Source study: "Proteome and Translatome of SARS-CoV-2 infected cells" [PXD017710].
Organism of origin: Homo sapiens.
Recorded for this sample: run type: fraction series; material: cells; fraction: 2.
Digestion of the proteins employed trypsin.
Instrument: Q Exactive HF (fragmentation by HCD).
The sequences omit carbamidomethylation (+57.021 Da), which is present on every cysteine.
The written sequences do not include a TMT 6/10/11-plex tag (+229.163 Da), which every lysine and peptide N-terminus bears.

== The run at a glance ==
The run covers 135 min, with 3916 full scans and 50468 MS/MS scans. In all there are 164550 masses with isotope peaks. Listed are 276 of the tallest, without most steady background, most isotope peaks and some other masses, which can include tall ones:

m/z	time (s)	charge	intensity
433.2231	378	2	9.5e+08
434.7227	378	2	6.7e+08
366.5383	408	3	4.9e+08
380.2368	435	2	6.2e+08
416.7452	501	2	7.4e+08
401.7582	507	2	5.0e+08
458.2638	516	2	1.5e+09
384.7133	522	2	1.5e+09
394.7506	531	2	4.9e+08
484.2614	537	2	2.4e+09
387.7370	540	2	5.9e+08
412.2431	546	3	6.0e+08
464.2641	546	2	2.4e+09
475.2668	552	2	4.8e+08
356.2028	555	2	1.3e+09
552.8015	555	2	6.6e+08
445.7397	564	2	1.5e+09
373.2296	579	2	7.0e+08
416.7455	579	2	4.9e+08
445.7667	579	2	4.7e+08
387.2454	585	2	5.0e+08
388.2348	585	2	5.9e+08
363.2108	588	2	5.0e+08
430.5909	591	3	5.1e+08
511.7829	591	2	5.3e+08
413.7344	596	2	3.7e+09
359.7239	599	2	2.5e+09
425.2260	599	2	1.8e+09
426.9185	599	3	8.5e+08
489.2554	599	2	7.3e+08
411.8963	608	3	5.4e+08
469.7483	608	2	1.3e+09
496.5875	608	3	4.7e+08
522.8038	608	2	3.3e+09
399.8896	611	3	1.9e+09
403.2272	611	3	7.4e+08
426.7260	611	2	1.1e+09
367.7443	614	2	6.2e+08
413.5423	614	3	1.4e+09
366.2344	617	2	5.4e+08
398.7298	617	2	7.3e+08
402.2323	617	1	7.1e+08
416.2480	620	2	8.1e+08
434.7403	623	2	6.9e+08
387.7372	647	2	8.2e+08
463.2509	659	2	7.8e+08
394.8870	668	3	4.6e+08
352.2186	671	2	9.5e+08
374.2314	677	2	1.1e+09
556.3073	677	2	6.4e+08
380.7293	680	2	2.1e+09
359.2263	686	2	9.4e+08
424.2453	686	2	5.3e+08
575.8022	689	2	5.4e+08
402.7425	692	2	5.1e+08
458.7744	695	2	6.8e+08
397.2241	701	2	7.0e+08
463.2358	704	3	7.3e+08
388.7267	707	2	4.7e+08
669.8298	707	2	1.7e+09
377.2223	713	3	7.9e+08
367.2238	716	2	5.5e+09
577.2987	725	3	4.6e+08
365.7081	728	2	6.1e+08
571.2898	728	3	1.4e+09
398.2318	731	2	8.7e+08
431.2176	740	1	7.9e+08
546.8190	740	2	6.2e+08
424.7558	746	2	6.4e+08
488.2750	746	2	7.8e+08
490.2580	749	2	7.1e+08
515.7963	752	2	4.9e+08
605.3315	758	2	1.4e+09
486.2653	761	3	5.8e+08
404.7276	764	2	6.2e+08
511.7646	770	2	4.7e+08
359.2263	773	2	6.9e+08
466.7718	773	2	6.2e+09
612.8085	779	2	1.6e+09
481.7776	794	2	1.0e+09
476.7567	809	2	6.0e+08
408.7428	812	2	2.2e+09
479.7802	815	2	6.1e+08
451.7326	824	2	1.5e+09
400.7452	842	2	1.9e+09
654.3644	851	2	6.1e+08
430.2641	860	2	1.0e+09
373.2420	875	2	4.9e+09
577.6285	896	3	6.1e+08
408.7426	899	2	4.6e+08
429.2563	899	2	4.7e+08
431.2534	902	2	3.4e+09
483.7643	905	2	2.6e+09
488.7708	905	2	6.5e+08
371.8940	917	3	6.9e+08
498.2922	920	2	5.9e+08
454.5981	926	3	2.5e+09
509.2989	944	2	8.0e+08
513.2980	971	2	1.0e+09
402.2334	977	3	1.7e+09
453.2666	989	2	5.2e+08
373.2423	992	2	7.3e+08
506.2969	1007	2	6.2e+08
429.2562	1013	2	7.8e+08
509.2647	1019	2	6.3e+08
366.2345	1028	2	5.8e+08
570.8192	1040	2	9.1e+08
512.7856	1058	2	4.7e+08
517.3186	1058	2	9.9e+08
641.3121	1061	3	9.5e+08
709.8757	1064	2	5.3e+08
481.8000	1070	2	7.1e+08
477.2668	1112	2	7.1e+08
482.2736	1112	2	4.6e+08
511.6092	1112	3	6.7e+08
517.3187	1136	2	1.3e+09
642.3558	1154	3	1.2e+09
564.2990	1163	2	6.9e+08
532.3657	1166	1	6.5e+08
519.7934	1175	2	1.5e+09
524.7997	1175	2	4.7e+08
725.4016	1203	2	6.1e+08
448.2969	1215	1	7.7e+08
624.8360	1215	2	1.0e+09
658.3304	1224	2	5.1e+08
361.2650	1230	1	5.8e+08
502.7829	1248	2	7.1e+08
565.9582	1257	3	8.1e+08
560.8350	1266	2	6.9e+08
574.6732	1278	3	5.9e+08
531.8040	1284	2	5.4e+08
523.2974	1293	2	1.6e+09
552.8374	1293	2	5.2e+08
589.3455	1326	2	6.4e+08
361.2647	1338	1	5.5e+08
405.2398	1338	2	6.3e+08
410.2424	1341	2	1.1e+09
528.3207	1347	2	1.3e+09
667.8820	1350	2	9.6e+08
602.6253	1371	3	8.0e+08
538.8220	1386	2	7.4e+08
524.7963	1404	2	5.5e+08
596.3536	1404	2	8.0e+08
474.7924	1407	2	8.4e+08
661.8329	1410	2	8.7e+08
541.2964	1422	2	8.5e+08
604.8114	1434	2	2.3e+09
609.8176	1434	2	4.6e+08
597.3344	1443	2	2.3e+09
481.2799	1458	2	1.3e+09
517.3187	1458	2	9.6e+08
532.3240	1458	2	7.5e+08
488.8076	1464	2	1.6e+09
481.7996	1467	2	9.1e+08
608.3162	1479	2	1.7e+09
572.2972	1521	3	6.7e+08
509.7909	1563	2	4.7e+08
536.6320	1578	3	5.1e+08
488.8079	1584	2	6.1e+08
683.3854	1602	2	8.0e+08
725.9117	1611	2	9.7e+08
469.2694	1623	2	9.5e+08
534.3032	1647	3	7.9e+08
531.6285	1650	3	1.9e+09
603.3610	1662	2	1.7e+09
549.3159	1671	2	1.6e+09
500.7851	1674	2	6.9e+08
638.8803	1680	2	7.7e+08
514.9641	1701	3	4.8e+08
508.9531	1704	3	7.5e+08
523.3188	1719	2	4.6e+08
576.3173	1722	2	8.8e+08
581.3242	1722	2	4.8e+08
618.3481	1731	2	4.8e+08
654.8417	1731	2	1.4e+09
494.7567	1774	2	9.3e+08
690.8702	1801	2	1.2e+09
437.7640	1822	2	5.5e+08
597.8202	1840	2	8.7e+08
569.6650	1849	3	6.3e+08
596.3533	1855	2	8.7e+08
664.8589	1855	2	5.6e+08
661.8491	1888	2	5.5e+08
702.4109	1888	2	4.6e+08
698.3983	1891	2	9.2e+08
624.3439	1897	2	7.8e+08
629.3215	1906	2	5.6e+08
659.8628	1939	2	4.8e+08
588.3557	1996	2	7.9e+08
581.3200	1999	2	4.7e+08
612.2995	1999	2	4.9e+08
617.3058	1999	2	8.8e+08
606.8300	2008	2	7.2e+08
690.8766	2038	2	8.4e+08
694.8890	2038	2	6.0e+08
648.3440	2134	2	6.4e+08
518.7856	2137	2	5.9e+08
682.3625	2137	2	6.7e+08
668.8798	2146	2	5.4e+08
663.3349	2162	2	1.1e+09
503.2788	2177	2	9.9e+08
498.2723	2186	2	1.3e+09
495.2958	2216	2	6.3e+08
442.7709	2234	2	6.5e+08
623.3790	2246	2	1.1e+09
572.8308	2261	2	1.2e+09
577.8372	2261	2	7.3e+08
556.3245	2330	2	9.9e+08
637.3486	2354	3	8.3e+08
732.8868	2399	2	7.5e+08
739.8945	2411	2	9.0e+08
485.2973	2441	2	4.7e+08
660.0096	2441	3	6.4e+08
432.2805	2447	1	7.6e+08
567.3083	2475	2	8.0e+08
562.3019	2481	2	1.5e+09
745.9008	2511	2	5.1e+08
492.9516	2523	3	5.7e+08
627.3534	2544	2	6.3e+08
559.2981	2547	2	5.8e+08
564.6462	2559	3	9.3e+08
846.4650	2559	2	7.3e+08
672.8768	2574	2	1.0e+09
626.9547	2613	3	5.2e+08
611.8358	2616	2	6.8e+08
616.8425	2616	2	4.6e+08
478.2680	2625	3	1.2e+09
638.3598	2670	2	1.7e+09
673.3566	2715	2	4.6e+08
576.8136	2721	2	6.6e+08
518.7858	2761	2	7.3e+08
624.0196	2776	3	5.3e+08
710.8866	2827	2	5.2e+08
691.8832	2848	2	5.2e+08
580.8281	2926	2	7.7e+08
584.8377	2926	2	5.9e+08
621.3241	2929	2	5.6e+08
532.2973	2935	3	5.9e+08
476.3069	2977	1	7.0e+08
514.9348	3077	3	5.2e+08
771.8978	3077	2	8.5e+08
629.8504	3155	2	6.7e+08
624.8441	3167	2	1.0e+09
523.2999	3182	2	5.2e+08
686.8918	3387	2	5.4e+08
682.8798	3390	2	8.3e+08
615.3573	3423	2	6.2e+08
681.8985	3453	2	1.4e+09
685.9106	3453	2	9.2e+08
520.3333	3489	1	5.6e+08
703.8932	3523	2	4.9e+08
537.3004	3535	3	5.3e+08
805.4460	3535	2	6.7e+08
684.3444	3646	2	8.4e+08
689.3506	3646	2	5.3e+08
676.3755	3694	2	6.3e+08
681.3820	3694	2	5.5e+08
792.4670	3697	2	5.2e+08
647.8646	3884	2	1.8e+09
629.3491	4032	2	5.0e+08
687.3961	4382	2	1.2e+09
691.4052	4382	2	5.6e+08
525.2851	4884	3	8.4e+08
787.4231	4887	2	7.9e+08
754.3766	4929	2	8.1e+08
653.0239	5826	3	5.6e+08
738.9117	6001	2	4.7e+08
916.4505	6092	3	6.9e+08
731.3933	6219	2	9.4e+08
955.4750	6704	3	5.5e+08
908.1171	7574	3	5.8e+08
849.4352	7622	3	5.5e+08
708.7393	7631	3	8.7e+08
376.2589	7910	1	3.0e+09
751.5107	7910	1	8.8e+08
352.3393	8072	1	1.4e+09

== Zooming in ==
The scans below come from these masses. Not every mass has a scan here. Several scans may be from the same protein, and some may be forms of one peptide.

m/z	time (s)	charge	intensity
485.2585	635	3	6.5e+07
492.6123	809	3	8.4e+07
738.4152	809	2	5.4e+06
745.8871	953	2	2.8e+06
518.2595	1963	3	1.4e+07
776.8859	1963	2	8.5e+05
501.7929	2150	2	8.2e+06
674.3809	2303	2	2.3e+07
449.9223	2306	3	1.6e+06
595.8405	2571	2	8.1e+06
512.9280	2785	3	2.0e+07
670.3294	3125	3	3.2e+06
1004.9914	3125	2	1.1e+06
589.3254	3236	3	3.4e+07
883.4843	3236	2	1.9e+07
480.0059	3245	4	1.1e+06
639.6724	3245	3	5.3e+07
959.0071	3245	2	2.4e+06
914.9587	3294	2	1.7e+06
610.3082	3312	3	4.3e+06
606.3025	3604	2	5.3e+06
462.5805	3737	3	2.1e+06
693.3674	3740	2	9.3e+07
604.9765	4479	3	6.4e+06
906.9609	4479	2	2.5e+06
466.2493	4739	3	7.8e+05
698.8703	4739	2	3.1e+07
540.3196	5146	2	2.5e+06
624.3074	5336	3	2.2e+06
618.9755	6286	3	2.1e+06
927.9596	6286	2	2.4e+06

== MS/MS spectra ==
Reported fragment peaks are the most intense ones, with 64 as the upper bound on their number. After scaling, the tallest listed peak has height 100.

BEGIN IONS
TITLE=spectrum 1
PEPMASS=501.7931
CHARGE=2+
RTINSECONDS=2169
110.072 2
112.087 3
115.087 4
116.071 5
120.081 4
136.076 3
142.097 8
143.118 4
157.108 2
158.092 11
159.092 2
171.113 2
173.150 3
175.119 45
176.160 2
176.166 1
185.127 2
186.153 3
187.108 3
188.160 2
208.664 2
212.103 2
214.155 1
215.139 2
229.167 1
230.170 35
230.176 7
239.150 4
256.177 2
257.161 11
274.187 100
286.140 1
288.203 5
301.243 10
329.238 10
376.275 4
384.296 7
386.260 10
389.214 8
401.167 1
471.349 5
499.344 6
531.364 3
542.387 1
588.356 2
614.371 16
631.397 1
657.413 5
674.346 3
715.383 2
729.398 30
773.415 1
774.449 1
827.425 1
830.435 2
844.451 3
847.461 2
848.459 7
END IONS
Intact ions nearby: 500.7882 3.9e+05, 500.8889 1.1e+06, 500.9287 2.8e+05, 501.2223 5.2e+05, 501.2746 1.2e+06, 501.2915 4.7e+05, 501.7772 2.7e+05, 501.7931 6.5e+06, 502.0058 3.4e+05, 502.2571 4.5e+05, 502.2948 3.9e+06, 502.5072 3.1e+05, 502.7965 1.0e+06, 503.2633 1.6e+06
Best candidate: VGIDDVR
Confidence: high, 99%
Protein: Cap-specific mRNA (nucleoside-2'-O-)-methyltransferase 1 (CMTR1, Q8N1G2)
Peak identities: 175.119 = y1, 274.187 = y2, 389.214 = y3, 674.346 = y6, 329.238 = b1, 386.260 = b2, 499.344 = b3, 614.371 = b4, 729.398 = b5, 157.108 = y1-H2O, 158.092 = y1-NH3, 256.177 = y2-H2O, 257.161 = y2-NH3, 301.243 = a1, 471.349 = a3, 143.118 = internal GI-CO, 171.113 = internal GI, 286.140 = internal GID, 401.167 = internal GIDD, 112.087 = immonium R-NH3, 230.170 = cleaved tag

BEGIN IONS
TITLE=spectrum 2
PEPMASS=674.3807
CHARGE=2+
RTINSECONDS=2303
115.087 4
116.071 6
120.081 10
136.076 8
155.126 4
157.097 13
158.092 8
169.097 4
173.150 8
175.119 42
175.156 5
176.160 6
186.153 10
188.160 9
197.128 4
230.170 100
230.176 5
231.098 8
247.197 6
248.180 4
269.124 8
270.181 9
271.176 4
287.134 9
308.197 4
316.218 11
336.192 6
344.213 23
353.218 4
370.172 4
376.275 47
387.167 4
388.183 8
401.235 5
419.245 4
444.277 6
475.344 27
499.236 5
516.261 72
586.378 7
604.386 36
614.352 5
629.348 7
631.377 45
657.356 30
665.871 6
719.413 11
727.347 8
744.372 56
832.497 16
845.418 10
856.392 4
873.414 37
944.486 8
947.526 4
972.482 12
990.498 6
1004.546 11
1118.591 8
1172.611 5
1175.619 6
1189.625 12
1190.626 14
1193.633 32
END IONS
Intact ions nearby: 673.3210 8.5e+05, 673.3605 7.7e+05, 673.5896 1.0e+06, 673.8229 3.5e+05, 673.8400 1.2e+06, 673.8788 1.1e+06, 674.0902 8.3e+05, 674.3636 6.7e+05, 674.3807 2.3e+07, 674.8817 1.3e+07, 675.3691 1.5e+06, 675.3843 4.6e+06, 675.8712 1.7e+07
Best candidate: NGDLDEVK
Confidence: high, 99%
Protein: Myotrophin (MTPN, P58546)
Peak identities: 376.275 = y1, 475.344 = y2, 604.386 = y3, 719.413 = y4, 832.497 = y5, 947.526 = y6, 1004.546 = y7, 344.213 = b1, 401.235 = b2, 516.261 = b3, 629.348 = b4, 744.372 = b5, 873.414 = b6, 972.482 = b7, 586.378 = y3-H2O, 499.236 = b3-NH3, 727.347 = b5-NH3, 856.392 = b6-NH3, 316.218 = a1, 845.418 = a6, 944.486 = a7, 665.871 = precursor-NH3(2+), 230.170 = cleaved tag

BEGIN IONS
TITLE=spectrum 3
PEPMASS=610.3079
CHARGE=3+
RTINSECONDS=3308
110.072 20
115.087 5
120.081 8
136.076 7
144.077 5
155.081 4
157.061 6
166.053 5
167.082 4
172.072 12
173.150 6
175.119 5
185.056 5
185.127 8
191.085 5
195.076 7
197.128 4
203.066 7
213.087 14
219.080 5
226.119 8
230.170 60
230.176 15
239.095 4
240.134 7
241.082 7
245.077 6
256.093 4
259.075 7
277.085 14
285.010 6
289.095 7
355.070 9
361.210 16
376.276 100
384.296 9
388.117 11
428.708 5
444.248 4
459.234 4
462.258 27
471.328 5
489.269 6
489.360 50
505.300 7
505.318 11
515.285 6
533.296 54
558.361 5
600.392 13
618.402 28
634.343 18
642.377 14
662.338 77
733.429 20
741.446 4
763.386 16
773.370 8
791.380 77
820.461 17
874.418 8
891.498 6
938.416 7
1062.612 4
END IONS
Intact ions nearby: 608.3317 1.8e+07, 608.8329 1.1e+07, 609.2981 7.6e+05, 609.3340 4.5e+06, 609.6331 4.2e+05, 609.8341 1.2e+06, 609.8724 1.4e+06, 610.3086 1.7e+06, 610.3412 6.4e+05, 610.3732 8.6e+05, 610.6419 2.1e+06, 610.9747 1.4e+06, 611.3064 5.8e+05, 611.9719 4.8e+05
Best candidate: MTAEEM[+15.9949]ASDELK
Confidence: high, 99%
Protein: Transcription elongation factor A protein 1 (TCEA1, P23193)
Peak identities: 376.276 = y1, 489.360 = y2, 618.402 = y3, 733.429 = y4, 820.461 = y5, 891.498 = y6, 361.210 = b1, 462.258 = b2, 533.296 = b3, 662.338 = b4, 791.380 = b5, 938.416 = b6, 600.392 = y3-H2O, 444.248 = b2-H2O, 515.285 = b3-H2O, 773.370 = b5-H2O, 874.418 = b6-CH4SO, 505.300 = a3, 634.343 = a4, 763.386 = a5, 185.056 = internal SD-H2O, 191.085 = internal M[+15.9949]A-CO, 203.066 = internal SD, 219.080 = internal M[+15.9949]A, 245.077 = internal DE, 259.075 = internal EM[+15.9949]-H2O, 277.085 = internal EM[+15.9949], 230.170 = cleaved tag

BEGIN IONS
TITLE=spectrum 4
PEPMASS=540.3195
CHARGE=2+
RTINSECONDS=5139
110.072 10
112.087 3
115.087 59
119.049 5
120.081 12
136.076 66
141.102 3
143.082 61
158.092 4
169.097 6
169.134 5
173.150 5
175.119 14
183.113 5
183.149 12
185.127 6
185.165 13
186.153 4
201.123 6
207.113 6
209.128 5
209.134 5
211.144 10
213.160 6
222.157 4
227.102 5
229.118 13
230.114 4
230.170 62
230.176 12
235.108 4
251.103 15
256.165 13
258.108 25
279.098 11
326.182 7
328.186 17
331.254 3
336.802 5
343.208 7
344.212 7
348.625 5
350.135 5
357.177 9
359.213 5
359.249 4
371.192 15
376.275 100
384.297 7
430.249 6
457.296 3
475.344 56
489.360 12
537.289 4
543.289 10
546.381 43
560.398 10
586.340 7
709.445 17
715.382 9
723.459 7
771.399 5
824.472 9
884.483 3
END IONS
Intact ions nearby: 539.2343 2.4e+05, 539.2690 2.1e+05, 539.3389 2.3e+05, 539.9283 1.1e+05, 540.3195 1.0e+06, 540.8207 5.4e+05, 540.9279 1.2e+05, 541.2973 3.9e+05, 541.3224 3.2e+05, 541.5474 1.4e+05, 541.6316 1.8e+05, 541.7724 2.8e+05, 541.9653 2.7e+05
Best candidate: no reliable match

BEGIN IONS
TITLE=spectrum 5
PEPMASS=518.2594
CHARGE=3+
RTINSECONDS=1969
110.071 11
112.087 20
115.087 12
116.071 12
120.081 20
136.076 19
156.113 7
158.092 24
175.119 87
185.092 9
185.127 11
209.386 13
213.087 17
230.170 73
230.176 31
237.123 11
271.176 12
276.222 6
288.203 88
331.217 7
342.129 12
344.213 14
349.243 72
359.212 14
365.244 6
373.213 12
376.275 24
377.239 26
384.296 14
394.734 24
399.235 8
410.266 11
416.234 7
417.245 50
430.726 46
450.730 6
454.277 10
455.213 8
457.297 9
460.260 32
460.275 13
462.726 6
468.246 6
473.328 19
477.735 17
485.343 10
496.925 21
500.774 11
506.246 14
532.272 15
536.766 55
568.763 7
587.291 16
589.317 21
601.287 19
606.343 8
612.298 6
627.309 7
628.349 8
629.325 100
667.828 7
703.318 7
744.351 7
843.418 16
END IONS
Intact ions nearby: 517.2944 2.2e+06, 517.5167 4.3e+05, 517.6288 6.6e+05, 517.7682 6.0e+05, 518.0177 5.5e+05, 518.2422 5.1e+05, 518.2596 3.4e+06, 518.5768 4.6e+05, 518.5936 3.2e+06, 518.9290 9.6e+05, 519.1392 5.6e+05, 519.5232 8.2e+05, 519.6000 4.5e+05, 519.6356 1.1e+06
Best candidate: FM[+15.9949]ERDPDELR
Confidence: high, 99%
Protein: Ubiquitin carboxyl-terminal hydrolase isozyme L3 (UCHL3, P15374)
Peak identities: 175.119 = y1, 288.203 = y2, 417.245 = y3, 532.272 = y4, 629.325 = y5, 744.351 = y6, 450.730 = y7(2+), 377.239 = b1, 462.726 = b5(2+), 568.763 = b7(2+), 158.092 = y1-NH3, 271.176 = y2-NH3, 399.235 = y3-H2O, 612.298 = y5-NH3, 506.246 = y8-H2O(2+), 460.275 = b2-CH4SO, 589.317 = b3-CH4SO, 349.243 = a1, 496.925 = precursor-CH4SO(3+), 185.092 = internal DP-CO, 213.087 = internal DP, 342.129 = internal PDE, 455.213 = internal PDEL, 112.087 = immonium R-NH3, 120.081 = immonium F, 230.170 = cleaved tag

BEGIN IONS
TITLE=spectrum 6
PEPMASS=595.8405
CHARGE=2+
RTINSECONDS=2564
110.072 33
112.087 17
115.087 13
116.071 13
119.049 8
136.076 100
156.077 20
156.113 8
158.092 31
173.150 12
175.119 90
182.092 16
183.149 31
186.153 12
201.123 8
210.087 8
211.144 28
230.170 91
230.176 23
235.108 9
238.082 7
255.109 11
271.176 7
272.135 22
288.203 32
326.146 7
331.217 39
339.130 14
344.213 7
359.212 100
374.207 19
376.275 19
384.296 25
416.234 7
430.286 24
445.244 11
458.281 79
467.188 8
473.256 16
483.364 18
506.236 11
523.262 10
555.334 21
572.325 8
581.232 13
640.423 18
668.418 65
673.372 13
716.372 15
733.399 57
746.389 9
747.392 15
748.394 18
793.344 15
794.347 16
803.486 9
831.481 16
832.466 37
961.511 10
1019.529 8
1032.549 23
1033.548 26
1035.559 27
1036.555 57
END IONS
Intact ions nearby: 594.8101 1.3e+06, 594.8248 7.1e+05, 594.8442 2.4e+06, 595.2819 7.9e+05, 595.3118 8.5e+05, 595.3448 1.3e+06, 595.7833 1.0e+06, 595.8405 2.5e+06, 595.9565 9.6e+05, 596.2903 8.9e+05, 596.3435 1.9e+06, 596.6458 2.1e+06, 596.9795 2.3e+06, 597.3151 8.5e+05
Best candidate: EVPIYANR
Confidence: high, 99%
Protein: Disintegrin and metalloproteinase domain-containing protein 9 (ADAM9, Q13443)
Peak identities: 175.119 = y1, 523.262 = y4, 733.399 = y6, 832.466 = y7, 359.212 = b1, 458.281 = b2, 555.334 = b3, 668.418 = b4, 831.481 = b5, 158.092 = y1-NH3, 272.135 = y2-NH3, 506.236 = y4-NH3, 716.372 = y6-NH3, 331.217 = a1, 430.286 = a2, 640.423 = a4, 803.486 = a5, 183.149 = internal PI-CO, 211.144 = internal PI, 235.108 = internal YA, 374.207 = internal PIY, 445.244 = internal PIYA, 112.087 = immonium R-NH3, 136.076 = immonium Y, 230.170 = cleaved tag

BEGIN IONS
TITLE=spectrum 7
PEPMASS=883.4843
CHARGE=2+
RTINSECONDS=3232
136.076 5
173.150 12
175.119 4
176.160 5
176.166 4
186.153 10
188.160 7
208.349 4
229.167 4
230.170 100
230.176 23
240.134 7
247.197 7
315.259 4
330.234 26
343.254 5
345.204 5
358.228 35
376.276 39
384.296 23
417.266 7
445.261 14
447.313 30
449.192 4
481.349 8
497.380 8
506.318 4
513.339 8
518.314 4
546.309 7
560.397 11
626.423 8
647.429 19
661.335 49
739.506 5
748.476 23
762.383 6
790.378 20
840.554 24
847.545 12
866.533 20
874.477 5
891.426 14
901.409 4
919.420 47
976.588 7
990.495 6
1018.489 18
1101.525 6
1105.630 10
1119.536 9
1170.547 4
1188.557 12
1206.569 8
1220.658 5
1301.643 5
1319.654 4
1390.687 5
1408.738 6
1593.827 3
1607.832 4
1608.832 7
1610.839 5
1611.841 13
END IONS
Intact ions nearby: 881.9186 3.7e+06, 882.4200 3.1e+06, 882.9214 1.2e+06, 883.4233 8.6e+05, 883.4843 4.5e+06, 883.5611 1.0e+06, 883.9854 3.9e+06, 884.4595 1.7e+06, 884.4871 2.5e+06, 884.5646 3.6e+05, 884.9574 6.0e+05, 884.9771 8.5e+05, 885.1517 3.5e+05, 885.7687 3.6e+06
Best candidate: QSTDEEVTSLAK
Confidence: high, 99%
Protein: Transcription elongation factor A protein 1 (TCEA1, P23193)
Peak identities: 376.276 = y1, 447.313 = y2, 560.397 = y3, 647.429 = y4, 748.476 = y5, 847.545 = y6, 976.588 = y7, 1105.630 = y8, 1220.658 = y9, 1408.738 = y11, 358.228 = b1, 445.261 = b2, 546.309 = b3, 661.335 = b4, 790.378 = b5, 919.420 = b6, 1018.489 = b7, 1119.536 = b8, 1206.569 = b9, 1319.654 = b10, 1390.687 = b11, 901.409 = b6-H2O, 1101.525 = b8-H2O, 1188.557 = b9-H2O, 1301.643 = b10-H2O, 330.234 = a1, 417.266 = a2, 518.314 = a3, 762.383 = a5, 891.426 = a6, 990.495 = a7, 874.477 = precursor-H2O(2+), 230.170 = cleaved tag

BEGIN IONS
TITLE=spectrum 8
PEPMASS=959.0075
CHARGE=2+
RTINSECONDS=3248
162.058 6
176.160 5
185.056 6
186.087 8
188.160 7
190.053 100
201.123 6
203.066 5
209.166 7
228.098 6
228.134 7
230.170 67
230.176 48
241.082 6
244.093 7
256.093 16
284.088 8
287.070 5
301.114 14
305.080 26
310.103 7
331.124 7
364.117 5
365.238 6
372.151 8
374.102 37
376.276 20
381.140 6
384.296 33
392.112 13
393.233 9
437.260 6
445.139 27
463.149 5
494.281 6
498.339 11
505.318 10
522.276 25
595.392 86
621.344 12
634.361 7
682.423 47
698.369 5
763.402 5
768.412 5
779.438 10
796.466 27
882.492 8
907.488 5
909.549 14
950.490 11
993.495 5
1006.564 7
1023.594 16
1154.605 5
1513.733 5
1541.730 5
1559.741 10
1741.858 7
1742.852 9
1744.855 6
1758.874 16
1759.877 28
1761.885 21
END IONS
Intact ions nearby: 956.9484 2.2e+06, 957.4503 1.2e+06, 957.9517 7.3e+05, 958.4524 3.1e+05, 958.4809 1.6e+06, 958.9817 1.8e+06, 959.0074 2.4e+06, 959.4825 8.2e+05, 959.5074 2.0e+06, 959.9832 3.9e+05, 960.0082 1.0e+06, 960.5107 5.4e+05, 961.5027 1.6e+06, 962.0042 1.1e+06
Best candidate: YEVFRTEEEEK
Confidence: fairly high, 90%
Protein: Ubiquitin carboxyl-terminal hydrolase isozyme L3 (UCHL3, P15374)
Peak identities: 376.276 = y1, 505.318 = y2, 634.361 = y3, 763.402 = y4, 993.495 = y6, 698.369 = y9(2+), 393.233 = b1, 522.276 = b2, 621.344 = b3, 768.412 = b4, 1154.605 = b7, 1541.730 = b10, 907.488 = b5-NH3, 365.238 = a1, 494.281 = a2, 1513.733 = a10, 950.490 = precursor-NH3(2+), 230.170 = cleaved tag

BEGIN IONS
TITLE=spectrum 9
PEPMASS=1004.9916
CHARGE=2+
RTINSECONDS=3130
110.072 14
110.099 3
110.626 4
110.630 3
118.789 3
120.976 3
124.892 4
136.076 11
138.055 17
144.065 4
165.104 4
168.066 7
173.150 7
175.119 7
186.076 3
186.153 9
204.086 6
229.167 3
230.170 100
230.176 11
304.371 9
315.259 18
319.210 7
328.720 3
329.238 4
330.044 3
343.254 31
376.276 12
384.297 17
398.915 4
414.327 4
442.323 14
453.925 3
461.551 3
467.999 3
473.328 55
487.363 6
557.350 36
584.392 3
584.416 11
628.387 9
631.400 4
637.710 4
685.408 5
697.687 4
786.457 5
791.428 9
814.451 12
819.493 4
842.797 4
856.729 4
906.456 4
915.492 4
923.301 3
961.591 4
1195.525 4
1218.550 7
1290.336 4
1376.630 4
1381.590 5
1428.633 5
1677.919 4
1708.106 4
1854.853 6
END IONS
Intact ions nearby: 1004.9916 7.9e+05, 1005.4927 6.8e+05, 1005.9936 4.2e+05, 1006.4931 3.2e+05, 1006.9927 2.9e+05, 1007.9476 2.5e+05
Best candidate: LVDAGEECDCGTPK
Confidence: high, 99%
Protein: Disintegrin and metalloproteinase domain-containing protein 9 (ADAM9, Q13443)
Peak identities: 376.276 = y1, 473.328 = y2, 631.400 = y4, 791.428 = y5, 906.456 = y6, 1195.525 = y8, 1381.590 = y10, 343.254 = b1, 442.323 = b2, 557.350 = b3, 628.387 = b4, 685.408 = b5, 814.451 = b6, 1218.550 = b9, 315.259 = a1, 414.327 = a2, 786.457 = a6, 230.170 = cleaved tag

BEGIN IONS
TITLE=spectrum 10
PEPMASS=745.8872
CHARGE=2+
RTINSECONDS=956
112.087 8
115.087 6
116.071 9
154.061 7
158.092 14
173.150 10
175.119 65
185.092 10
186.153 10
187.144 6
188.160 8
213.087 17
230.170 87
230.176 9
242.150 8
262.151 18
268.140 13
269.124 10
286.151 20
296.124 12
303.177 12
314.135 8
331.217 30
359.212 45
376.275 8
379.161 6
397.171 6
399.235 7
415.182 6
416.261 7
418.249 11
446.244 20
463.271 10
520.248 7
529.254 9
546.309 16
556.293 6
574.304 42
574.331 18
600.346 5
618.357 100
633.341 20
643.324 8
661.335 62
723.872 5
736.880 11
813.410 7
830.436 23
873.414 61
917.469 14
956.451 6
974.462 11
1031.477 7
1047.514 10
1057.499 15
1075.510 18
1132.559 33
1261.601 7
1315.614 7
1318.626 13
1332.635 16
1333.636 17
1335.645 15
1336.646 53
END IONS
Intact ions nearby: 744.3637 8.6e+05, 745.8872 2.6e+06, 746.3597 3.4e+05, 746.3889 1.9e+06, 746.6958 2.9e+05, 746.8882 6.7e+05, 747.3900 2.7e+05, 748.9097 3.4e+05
Best candidate: ESQSPDTTIQR
Confidence: high, 99%
Protein: Transportin-1 (TNPO1, Q92973)
Peak identities: 175.119 = y1, 303.177 = y2, 416.261 = y3, 618.357 = y5, 830.436 = y7, 917.469 = y8, 1132.559 = y10, 359.212 = b1, 446.244 = b2, 574.304 = b3, 661.335 = b4, 873.414 = b6, 974.462 = b7, 1075.510 = b8, 158.092 = y1-NH3, 286.151 = y2-NH3, 399.235 = y3-NH3, 600.346 = y5-H2O, 813.410 = y7-NH3, 556.293 = b3-H2O, 643.324 = b4-H2O, 956.451 = b7-H2O, 1057.499 = b8-H2O, 331.217 = a1, 418.249 = a2, 546.309 = a3, 633.341 = a4, 1047.514 = a8, 736.880 = precursor-H2O(2+), 185.092 = internal SP, 213.087 = internal PD, 242.150 = internal IQ, 296.124 = internal PDT-H2O, 314.135 = internal PDT, 415.182 = internal PDTT, 112.087 = immonium R-NH3, 230.170 = cleaved tag

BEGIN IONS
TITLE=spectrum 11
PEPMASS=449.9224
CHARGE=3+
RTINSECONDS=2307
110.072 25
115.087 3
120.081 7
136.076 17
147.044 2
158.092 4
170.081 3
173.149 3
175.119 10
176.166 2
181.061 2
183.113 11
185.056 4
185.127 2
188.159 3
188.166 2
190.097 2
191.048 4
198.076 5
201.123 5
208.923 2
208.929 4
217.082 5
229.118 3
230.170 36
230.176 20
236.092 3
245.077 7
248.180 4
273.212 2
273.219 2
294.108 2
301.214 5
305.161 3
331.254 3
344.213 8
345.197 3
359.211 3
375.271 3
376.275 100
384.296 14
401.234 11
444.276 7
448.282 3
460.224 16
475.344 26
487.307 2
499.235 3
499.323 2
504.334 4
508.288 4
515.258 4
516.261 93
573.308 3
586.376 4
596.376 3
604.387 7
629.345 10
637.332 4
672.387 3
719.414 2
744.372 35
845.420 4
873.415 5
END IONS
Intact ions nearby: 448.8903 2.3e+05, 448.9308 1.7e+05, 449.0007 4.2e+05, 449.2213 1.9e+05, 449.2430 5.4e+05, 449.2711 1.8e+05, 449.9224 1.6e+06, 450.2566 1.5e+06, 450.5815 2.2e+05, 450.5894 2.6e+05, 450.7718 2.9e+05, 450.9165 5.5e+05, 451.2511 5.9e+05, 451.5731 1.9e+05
The same neutral mass as scan 2, in a different charge state and at about the same time. Recurring here: scan 2's b3, b4, b5, b6, y1, y2, y3 and y4.
Best candidate: NGDLDEVK
Confidence: high, 99%
Protein: Myotrophin (MTPN, P58546)
Peak identities: 376.275 = y1, 475.344 = y2, 604.387 = y3, 719.414 = y4, 344.213 = b1, 401.234 = b2, 516.261 = b3, 629.345 = b4, 744.372 = b5, 873.415 = b6, 586.376 = y3-H2O, 499.235 = b3-NH3, 845.420 = a6, 201.123 = internal DL-CO, 217.082 = internal DE-CO, 229.118 = internal DL, 245.077 = internal DE, 230.170 = cleaved tag

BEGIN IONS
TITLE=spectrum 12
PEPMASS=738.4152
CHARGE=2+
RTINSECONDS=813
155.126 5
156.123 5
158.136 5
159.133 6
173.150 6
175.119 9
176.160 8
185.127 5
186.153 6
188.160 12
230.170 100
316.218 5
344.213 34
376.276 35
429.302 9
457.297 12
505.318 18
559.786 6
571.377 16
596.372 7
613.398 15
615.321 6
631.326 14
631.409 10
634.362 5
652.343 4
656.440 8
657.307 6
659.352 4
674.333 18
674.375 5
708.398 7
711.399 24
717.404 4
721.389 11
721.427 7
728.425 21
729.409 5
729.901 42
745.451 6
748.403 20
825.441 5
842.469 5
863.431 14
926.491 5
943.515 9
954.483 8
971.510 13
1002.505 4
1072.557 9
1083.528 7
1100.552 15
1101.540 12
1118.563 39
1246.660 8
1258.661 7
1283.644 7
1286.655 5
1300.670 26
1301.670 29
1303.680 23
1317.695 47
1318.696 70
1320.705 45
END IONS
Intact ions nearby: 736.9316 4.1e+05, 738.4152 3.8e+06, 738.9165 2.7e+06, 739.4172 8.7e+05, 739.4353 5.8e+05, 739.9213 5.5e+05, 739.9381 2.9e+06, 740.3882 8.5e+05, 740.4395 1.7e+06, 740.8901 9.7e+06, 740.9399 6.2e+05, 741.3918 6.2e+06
Best candidate: NIRDNEEK
Confidence: high, 99%
Protein: Transportin-1 (TNPO1, Q92973) (or a close relative)
Peak identities: 376.276 = y1, 505.318 = y2, 634.362 = y3, 748.403 = y4, 863.431 = y5, 344.213 = b1, 457.297 = b2, 613.398 = b3, 728.425 = b4, 842.469 = b5, 971.510 = b6, 1100.552 = b7, 1002.505 = y6-NH3, 596.372 = b3-NH3, 711.399 = b4-NH3, 825.441 = b5-NH3, 954.483 = b6-NH3, 1083.528 = b7-NH3, 316.218 = a1, 429.302 = a2, 943.515 = a6, 1072.557 = a7, 729.409 = precursor-H2O(2+), 729.901 = precursor-NH3(2+), 230.170 = cleaved tag

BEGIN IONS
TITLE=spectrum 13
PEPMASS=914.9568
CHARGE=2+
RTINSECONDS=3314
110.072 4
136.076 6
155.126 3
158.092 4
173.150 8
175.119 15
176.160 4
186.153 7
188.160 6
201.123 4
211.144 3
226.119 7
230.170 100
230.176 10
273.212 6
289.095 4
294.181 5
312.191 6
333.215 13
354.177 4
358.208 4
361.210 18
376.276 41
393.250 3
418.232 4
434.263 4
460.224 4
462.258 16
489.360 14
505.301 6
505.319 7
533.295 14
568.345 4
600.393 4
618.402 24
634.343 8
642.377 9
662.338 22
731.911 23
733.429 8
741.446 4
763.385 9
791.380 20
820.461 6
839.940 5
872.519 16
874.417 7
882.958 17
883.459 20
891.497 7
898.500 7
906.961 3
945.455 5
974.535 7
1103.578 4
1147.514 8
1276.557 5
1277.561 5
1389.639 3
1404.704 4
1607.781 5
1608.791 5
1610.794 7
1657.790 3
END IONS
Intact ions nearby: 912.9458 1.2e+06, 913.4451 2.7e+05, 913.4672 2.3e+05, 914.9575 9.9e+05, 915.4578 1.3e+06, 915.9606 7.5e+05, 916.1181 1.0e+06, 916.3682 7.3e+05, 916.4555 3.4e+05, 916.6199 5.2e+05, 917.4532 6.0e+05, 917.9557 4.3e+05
The same neutral mass as scan 3, at another charge and at about the same time. The peaks in common include that scan's b4, b5, y1, y2, y3, y4, y5 and y6.
Best candidate: MTAEEM[+15.9949]ASDELK
Confidence: high, 99%
Protein: Transcription elongation factor A protein 1 (TCEA1, P23193)
Peak identities: 376.276 = y1, 489.360 = y2, 618.402 = y3, 733.429 = y4, 820.461 = y5, 891.497 = y6, 361.210 = b1, 462.258 = b2, 533.295 = b3, 662.338 = b4, 791.380 = b5, 600.393 = y3-H2O, 974.535 = y7-CH4SO, 1103.578 = y8-CH4SO, 1404.704 = y11-CH4SO, 874.417 = b6-CH4SO, 945.455 = b7-CH4SO, 1147.514 = b9-CH4SO, 1276.557 = b10-CH4SO, 1389.639 = b11-CH4SO, 333.215 = a1, 434.263 = a2, 505.301 = a3, 634.343 = a4, 763.385 = a5, 882.958 = precursor-CH4SO(2+), 230.170 = cleaved tag, 883.459 = precursor-CH4SO(2+) M+1, 1277.561 = b10-CH4SO M+1

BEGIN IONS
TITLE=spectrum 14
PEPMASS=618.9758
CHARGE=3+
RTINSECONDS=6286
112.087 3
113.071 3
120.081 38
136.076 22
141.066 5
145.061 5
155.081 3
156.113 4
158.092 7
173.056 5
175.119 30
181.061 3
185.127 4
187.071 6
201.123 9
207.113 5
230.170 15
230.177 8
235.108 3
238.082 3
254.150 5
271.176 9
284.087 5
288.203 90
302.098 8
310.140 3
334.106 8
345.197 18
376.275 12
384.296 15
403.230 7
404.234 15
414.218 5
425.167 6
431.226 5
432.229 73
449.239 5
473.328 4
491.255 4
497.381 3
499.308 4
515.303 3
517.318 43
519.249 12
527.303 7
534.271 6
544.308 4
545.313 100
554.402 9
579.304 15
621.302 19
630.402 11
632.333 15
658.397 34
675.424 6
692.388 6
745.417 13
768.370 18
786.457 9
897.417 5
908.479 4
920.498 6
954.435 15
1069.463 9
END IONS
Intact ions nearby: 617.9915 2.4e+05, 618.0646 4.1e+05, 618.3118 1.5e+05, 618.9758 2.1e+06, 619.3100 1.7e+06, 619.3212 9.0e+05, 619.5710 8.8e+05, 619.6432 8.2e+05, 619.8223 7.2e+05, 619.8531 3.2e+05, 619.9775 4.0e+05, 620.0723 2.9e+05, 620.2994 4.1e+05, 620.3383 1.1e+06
Best candidate: DSLLQDGEFSMDLR
Confidence: high, 99%
Protein: Profilin-1 (PFN1, P07737)
Peak identities: 175.119 = y1, 288.203 = y2, 403.230 = y3, 534.271 = y4, 621.302 = y5, 768.370 = y6, 897.417 = y7, 954.435 = y8, 1069.463 = y9, 345.197 = b1, 432.229 = b2, 545.313 = b3, 658.397 = b4, 786.457 = b5, 158.092 = y1-NH3, 271.176 = y2-NH3, 414.218 = b2-H2O, 527.303 = b3-H2O, 404.234 = a2, 517.318 = a3, 630.402 = a4, 145.061 = internal DG-CO, 173.056 = internal DG, 187.071 = internal GE, 201.123 = internal SL, 207.113 = internal FS-CO, 235.108 = internal FS, 284.087 = internal DGE-H2O, 302.098 = internal DGE, 334.106 = internal SMD, 112.087 = immonium R-NH3, 120.081 = immonium F, 230.170 = cleaved tag

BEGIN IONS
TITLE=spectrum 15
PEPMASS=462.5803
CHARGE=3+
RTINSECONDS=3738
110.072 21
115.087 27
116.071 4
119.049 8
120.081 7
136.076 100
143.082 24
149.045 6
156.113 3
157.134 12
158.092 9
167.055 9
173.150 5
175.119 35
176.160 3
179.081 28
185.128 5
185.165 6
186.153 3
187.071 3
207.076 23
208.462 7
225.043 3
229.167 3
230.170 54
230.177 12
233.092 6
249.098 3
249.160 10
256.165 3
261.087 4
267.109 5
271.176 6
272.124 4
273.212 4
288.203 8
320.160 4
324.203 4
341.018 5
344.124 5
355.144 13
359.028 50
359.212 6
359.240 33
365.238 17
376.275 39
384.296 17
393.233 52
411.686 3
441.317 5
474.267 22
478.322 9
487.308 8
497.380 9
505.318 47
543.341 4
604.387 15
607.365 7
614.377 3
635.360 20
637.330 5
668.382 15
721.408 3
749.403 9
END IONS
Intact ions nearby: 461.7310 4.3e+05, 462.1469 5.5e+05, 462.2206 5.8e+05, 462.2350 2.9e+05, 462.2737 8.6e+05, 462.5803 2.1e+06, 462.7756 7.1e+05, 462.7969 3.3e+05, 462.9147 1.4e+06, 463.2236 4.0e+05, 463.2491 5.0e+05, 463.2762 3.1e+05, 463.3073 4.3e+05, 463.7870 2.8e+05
Best candidate: YLENYDAIR
Confidence: high, 99%
Protein: Ubiquitin carboxyl-terminal hydrolase isozyme L3 (UCHL3, P15374)
Peak identities: 175.119 = y1, 288.203 = y2, 359.240 = y3, 474.267 = y4, 637.330 = y5, 393.233 = b1, 635.360 = b3, 749.403 = b4, 158.092 = y1-NH3, 271.176 = y2-NH3, 365.238 = a1, 478.322 = a2, 607.365 = a3, 721.408 = a4, 136.076 = immonium Y, 230.170 = cleaved tag

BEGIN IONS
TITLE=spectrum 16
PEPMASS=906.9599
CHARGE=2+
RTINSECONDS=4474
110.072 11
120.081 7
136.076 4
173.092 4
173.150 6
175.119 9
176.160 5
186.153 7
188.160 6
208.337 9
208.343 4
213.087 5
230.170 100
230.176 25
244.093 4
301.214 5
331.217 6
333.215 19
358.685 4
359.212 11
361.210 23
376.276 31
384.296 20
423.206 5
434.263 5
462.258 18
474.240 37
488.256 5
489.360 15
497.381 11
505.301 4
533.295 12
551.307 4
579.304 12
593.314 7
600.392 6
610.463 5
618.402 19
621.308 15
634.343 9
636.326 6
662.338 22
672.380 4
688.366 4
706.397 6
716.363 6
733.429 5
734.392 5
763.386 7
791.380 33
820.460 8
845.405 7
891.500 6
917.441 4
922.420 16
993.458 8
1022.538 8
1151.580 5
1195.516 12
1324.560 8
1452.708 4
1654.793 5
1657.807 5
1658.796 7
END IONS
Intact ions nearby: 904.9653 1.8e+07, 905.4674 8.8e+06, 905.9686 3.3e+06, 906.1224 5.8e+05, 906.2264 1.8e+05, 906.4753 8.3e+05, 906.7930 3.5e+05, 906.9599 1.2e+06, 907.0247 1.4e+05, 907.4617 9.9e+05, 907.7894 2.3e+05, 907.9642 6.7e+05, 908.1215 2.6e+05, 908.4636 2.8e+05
Against scan 13, the neutral mass is about 15.99 Da lighter. The peaks in common include scan 13's b4, b5, y1, y2, y3, y4, y5 and y6.
Best candidate: MTAEEMASDELK
Confidence: high, 99%
Protein: Transcription elongation factor A protein 1 (TCEA1, P23193)
Peak identities: 376.276 = y1, 489.360 = y2, 618.402 = y3, 733.429 = y4, 820.460 = y5, 891.500 = y6, 1022.538 = y7, 1151.580 = y8, 1452.708 = y11, 361.210 = b1, 462.258 = b2, 533.295 = b3, 662.338 = b4, 791.380 = b5, 922.420 = b6, 993.458 = b7, 1195.516 = b9, 1324.560 = b10, 600.392 = y3-H2O, 333.215 = a1, 434.263 = a2, 505.301 = a3, 634.343 = a4, 763.386 = a5, 173.092 = internal TA, 230.170 = cleaved tag

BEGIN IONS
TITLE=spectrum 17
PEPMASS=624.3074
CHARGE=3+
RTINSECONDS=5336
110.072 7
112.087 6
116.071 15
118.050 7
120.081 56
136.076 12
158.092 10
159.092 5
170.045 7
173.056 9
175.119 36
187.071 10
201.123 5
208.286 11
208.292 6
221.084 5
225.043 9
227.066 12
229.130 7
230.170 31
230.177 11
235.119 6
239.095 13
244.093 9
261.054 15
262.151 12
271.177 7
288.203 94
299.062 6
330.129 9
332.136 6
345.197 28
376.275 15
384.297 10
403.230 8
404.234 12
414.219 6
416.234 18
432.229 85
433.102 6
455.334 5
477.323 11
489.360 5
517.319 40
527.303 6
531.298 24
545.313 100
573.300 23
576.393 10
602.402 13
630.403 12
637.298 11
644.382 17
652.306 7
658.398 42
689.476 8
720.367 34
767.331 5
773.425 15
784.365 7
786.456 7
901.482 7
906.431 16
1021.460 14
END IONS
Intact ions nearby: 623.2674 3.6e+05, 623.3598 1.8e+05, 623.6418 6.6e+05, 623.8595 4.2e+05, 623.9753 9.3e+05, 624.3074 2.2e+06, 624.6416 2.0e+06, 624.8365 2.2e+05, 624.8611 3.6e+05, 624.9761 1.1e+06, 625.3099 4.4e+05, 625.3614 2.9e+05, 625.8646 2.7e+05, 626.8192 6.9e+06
Relative to scan 14, the neutral mass is about 15.99 Da heavier. Recurring here: that scan's b1, b2, b3, b4, b5, y1, y2 and y3. Moved by the same mass: that scan's y5 to 637.298, y6 to 784.365.
Best candidate: DSLLQDGEFSM[+15.9949]DLR
Confidence: high, 99%
Protein: Profilin-1 (PFN1, P07737)
Peak identities: 175.119 = y1, 288.203 = y2, 403.230 = y3, 637.298 = y5, 784.365 = y6, 345.197 = b1, 432.229 = b2, 545.313 = b3, 658.398 = b4, 786.456 = b5, 901.482 = b6, 158.092 = y1-NH3, 271.177 = y2-NH3, 573.300 = y5-CH4SO, 720.367 = y6-CH4SO, 906.431 = y8-CH4SO, 1021.460 = y9-CH4SO, 414.219 = b2-H2O, 527.303 = b3-H2O, 404.234 = a2, 517.319 = a3, 630.403 = a4, 173.056 = internal DG, 187.071 = internal GE, 201.123 = internal SL, 244.093 = internal QD, 112.087 = immonium R-NH3, 120.081 = immonium F, 230.170 = cleaved tag

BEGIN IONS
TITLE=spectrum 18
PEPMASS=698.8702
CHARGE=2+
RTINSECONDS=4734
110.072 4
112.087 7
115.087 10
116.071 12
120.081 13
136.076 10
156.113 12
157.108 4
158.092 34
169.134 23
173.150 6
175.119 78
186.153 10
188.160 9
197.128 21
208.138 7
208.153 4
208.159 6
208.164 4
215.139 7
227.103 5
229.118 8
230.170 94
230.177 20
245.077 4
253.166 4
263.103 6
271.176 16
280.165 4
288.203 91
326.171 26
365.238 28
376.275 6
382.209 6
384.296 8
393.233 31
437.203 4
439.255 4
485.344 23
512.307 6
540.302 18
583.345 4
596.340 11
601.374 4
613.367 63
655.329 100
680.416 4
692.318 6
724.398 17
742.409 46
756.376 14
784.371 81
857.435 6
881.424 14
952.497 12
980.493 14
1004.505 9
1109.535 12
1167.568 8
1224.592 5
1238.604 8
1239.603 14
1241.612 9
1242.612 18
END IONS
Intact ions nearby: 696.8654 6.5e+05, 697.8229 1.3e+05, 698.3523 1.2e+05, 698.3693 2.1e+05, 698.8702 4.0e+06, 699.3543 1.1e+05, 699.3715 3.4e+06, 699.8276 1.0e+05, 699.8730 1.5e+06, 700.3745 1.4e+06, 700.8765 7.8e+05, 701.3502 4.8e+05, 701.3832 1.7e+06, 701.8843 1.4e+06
Best candidate: YFDEPVELR
Confidence: high, 99%
Protein: ADP-ribosylation factor GTPase-activating protein 3 (ARFGAP3, Q9NP61)
Peak identities: 175.119 = y1, 288.203 = y2, 613.367 = y5, 742.409 = y6, 857.435 = y7, 1004.505 = y8, 393.233 = b1, 540.302 = b2, 655.329 = b3, 784.371 = b4, 881.424 = b5, 980.493 = b6, 1109.535 = b7, 157.108 = y1-H2O, 158.092 = y1-NH3, 271.176 = y2-NH3, 596.340 = y5-NH3, 724.398 = y6-H2O, 365.238 = a1, 512.307 = a2, 756.376 = a4, 952.497 = a6, 169.134 = internal PV-CO, 197.128 = internal PV, 227.103 = internal EP, 229.118 = internal VE, 245.077 = internal DE, 263.103 = internal FD, 326.171 = internal EPV, 439.255 = internal PVEL, 112.087 = immonium R-NH3, 120.081 = immonium F, 136.076 = immonium Y, 230.170 = cleaved tag

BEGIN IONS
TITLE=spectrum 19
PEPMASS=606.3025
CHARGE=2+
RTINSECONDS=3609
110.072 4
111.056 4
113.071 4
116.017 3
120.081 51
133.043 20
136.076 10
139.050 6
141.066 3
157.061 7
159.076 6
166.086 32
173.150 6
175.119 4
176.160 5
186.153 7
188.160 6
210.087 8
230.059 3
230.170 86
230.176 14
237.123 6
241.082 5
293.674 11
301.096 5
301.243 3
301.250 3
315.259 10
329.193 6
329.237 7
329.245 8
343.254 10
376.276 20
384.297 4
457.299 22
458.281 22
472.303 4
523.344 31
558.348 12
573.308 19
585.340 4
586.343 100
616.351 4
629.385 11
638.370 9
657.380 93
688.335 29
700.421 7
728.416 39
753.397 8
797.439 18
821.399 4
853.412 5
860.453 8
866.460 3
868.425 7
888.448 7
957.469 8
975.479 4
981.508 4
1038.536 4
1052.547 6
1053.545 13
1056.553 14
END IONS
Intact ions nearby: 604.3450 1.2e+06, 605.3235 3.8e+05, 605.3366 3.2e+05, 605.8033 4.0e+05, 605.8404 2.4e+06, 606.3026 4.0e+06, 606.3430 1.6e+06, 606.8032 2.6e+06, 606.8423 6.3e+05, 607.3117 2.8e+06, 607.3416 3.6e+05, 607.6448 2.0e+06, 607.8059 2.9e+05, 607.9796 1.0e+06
Best candidate: VQEAACSAF
Confidence: high, 99%
Protein: Transportin-1 (TNPO1, Q92973) (or a close relative)
Peak identities: 166.086 = y1, 237.123 = y2, 329.237 = b1, 457.299 = b2, 586.343 = b3, 657.380 = b4, 728.416 = b5, 888.448 = b6, 975.479 = b7, 957.469 = b7-H2O, 301.243 = a1, 558.348 = a3, 629.385 = a4, 700.421 = a5, 860.453 = a6, 141.066 = internal SA-H2O, 159.076 = internal SA, 120.081 = immonium F, 133.043 = immonium C(cam), 230.170 = cleaved tag

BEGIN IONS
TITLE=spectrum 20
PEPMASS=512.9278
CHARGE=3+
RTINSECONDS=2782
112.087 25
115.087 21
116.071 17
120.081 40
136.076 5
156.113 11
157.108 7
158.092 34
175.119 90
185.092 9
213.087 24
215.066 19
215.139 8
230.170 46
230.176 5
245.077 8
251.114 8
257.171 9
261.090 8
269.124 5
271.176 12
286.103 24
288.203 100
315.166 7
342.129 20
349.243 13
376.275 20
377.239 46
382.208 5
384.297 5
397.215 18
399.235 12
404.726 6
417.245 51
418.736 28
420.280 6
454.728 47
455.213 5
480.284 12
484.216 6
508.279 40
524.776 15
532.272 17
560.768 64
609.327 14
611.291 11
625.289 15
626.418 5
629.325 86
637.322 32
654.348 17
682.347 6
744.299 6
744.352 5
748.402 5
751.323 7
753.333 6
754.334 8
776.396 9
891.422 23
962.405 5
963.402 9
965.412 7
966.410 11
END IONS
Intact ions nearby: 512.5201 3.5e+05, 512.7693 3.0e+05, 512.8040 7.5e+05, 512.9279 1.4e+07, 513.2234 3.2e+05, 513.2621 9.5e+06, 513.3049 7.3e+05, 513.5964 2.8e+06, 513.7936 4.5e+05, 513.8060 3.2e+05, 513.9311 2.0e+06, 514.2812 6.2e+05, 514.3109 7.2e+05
Against scan 5, the neutral mass is about 15.99 Da lighter. Shared peaks include that scan's b1, y1, y2, y3, y4, y5 and y6. Shifted by that mass, divided by the ion's charge: that scan's b5(2+) to 454.728, b7(2+) to 560.768.
Best candidate: FMERDPDELR
Confidence: high, 99%
Protein: Ubiquitin carboxyl-terminal hydrolase isozyme L3 (UCHL3, P15374)
Peak identities: 175.119 = y1, 288.203 = y2, 417.245 = y3, 532.272 = y4, 629.325 = y5, 315.166 = y5(2+), 744.352 = y6, 377.239 = b1, 508.279 = b2, 637.322 = b3, 397.215 = b4(2+), 454.728 = b5(2+), 560.768 = b7(2+), 625.289 = b8(2+), 157.108 = y1-H2O, 158.092 = y1-NH3, 271.176 = y2-NH3, 399.235 = y3-H2O, 776.396 = b4-NH3, 891.422 = b5-NH3, 349.243 = a1, 480.284 = a2, 609.327 = a3, 185.092 = internal DP-CO, 213.087 = internal DP, 245.077 = internal DE, 261.090 = internal ME, 342.129 = internal PDE, 455.213 = internal PDEL, 484.216 = internal RDPD, 112.087 = immonium R-NH3, 120.081 = immonium F, 230.170 = cleaved tag

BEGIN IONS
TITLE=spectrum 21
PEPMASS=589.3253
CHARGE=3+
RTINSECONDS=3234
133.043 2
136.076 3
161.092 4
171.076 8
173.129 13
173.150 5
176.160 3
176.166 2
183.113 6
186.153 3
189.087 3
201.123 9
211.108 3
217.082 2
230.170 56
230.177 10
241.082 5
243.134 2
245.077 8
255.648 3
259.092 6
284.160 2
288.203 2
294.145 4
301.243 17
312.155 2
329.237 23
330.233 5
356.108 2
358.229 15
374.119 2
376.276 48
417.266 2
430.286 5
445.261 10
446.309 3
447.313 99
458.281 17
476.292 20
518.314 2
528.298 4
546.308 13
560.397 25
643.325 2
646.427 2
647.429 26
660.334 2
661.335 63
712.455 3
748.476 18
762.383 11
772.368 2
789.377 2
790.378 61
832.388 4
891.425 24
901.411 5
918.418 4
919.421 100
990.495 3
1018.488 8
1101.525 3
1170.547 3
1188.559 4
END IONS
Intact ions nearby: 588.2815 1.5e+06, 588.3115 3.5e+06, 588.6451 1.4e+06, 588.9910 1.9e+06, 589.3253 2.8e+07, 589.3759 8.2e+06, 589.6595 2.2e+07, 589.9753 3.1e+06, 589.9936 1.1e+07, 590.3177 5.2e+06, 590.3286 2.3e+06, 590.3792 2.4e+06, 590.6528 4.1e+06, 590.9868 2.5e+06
The same neutral mass as scan 7, in a different charge state and at about the same time. The peaks in common include that scan's b5, b6, b7, y1, y2, y3, y4 and y5.
Best candidate: QSTDEEVTSLAK
Confidence: high, 99%
Protein: Transcription elongation factor A protein 1 (TCEA1, P23193)
Peak identities: 376.276 = y1, 447.313 = y2, 560.397 = y3, 647.429 = y4, 748.476 = y5, 358.229 = b1, 445.261 = b2, 546.308 = b3, 661.335 = b4, 790.378 = b5, 919.421 = b6, 1018.488 = b7, 430.286 = y2-NH3, 528.298 = b3-H2O, 643.325 = b4-H2O, 772.368 = b5-H2O, 901.411 = b6-H2O, 1101.525 = b8-H2O, 1188.559 = b9-H2O, 330.233 = a1, 417.266 = a2, 518.314 = a3, 762.383 = a5, 891.425 = a6, 990.495 = a7, 161.092 = internal ST-CO, 171.076 = internal ST-H2O, 173.129 = internal VT-CO, 183.113 = internal VT-H2O, 189.087 = internal ST, 201.123 = internal VT, 217.082 = internal TD, 241.082 = internal EE-H2O, 245.077 = internal DE, 259.092 = internal EE, 356.108 = internal DEE-H2O, 374.119 = internal DEE, 230.170 = cleaved tag

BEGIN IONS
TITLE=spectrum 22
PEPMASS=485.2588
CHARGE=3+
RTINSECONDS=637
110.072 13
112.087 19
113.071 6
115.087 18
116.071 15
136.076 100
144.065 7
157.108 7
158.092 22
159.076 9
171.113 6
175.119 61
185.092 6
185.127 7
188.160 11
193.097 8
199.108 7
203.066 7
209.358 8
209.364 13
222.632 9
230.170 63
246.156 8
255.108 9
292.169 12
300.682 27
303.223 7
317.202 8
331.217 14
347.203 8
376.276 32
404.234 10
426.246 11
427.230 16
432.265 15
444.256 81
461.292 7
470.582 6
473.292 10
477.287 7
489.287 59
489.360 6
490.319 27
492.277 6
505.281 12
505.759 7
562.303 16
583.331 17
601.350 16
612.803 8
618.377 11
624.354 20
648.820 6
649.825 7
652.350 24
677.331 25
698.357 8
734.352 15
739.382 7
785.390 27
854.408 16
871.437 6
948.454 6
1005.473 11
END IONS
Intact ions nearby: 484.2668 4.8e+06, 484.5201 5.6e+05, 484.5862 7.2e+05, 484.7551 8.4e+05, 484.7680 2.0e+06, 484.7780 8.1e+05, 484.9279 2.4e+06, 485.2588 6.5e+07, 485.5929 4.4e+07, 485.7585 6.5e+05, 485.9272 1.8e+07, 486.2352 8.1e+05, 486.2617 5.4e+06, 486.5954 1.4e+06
Best candidate: TTGYSDRPTAR
Confidence: high, 99%
Protein: ADP-ribosylation factor GTPase-activating protein 3 (ARFGAP3, Q9NP61)
Peak identities: 175.119 = y1, 246.156 = y2, 347.203 = y3, 444.256 = y4, 222.632 = y4(2+), 300.682 = y5(2+), 331.217 = b1, 432.265 = b2, 489.287 = b3, 652.350 = b4, 739.382 = b5, 854.408 = b6, 505.759 = b7(2+), 157.108 = y1-H2O, 158.092 = y1-NH3, 426.246 = y4-H2O, 427.230 = y4-NH3, 583.331 = y5-NH3, 292.169 = y5-NH3(2+), 698.357 = y6-NH3, 785.390 = y7-NH3, 948.454 = y8-NH3, 1005.473 = y9-NH3, 303.223 = a1, 461.292 = a3, 624.354 = a4, 159.076 = internal TG, 171.113 = internal PT-CO, 199.108 = internal PT, 203.066 = internal SD, 112.087 = immonium R-NH3, 136.076 = immonium Y, 230.170 = cleaved tag

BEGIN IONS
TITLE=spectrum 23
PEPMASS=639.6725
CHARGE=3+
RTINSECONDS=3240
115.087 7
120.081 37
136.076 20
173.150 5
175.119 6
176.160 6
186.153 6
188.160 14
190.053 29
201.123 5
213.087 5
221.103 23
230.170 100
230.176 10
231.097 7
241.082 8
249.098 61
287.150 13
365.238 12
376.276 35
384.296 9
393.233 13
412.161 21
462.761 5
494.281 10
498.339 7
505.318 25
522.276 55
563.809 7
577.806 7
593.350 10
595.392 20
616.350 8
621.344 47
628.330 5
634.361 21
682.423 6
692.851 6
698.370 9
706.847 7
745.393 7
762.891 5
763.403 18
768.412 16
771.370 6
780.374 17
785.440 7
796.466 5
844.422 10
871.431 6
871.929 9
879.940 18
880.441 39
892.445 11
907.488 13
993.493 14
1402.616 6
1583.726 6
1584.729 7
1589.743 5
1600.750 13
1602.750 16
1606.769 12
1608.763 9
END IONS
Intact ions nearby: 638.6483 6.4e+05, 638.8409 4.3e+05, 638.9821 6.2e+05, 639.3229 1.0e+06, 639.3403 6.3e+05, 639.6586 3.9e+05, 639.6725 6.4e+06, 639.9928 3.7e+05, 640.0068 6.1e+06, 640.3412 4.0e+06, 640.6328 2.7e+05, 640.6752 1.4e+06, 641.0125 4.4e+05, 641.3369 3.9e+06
Same neutral mass as scan 8, in a different charge state and at about the same time. Recurring here: scan 8's b3, b4, y1, y2, y3, y4, y6 and y9(2+).
Best candidate: YEVFRTEEEEK
Confidence: high, 99%
Protein: Ubiquitin carboxyl-terminal hydrolase isozyme L3 (UCHL3, P15374)
Peak identities: 376.276 = y1, 505.318 = y2, 634.361 = y3, 763.403 = y4, 892.445 = y5, 993.493 = y6, 698.370 = y9(2+), 762.891 = y10(2+), 393.233 = b1, 522.276 = b2, 621.344 = b3, 768.412 = b4, 462.761 = b5(2+), 577.806 = b7(2+), 706.847 = b9(2+), 771.370 = b10(2+), 616.350 = y3-H2O, 745.393 = y4-H2O, 907.488 = b5-NH3, 365.238 = a1, 494.281 = a2, 593.350 = a3, 213.087 = internal TE-H2O, 231.097 = internal TE, 120.081 = immonium F, 136.076 = immonium Y, 230.170 = cleaved tag

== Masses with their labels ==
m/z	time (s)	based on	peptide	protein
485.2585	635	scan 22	TTGYSDRPTAR	ARFGAP3
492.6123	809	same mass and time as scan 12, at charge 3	NIRDNEEK	TNPO1 (or a close relative)
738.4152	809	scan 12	NIRDNEEK	TNPO1 (or a close relative)
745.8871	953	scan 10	ESQSPDTTIQR	TNPO1
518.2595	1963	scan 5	FM[+15.9949]ERDPDELR	UCHL3
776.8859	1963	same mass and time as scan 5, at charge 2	FM[+15.9949]ERDPDELR	UCHL3
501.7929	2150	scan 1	VGIDDVR	CMTR1
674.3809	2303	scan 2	NGDLDEVK	MTPN
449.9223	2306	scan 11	NGDLDEVK	MTPN
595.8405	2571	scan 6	EVPIYANR	ADAM9
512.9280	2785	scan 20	FMERDPDELR	UCHL3
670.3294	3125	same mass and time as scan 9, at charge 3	LVDAGEECDCGTPK	ADAM9
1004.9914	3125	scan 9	LVDAGEECDCGTPK	ADAM9
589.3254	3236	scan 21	QSTDEEVTSLAK	TCEA1
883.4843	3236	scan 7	QSTDEEVTSLAK	TCEA1
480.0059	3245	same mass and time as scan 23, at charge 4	YEVFRTEEEEK	UCHL3
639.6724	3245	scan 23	YEVFRTEEEEK	UCHL3
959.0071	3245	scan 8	YEVFRTEEEEK	UCHL3
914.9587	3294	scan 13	MTAEEM[+15.9949]ASDELK	TCEA1
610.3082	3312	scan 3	MTAEEM[+15.9949]ASDELK	TCEA1
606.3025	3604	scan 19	VQEAACSAF	TNPO1 (or a close relative)
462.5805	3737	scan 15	YLENYDAIR	UCHL3
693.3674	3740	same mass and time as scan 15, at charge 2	YLENYDAIR	UCHL3
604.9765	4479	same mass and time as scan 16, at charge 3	MTAEEMASDELK	TCEA1
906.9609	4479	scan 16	MTAEEMASDELK	TCEA1
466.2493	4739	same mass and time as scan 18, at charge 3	YFDEPVELR	ARFGAP3
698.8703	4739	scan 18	YFDEPVELR	ARFGAP3
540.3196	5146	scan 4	unknown	-
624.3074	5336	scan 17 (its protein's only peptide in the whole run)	DSLLQDGEFSM[+15.9949]DLR	PFN1 (rests on one peptide)
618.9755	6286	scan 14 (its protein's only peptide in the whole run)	DSLLQDGEFSMDLR	PFN1 (rests on one peptide)
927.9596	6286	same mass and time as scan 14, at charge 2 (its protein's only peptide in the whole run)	DSLLQDGEFSMDLR	PFN1 (rests on one peptide)

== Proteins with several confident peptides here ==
- Scans 3, 7, 13, 16 and 21: 2 peptides of Transcription elongation factor A protein 1 (TCEA1, P23193). These scans cover residues 56-67 and 223-234 of its 301 residues.
- Scans 5, 8, 15, 20 and 23: 3 peptides of Ubiquitin carboxyl-terminal hydrolase isozyme L3 (UCHL3, P15374). These scans cover residues 62-72, 137-145 and 212-221 of its 230 residues.
- Scans 6 and 9: 2 peptides of Disintegrin and metalloproteinase domain-containing protein 9 (ADAM9, Q13443). These scans cover residues 421-434 and 765-772 of its 819 residues.
- Scans 10, 12 and 19: 3 peptides of Transportin-1 (TNPO1, Q92973). These scans cover residues 29-39, 504-512 and 811-818 of its 898 residues. 2 of the peptides could also come from a close relative.
- Scans 18 and 22: 2 peptides of ADP-ribosylation factor GTPase-activating protein 3 (ARFGAP3, Q9NP61). These scans cover residues 356-364 and 393-403 of its 516 residues.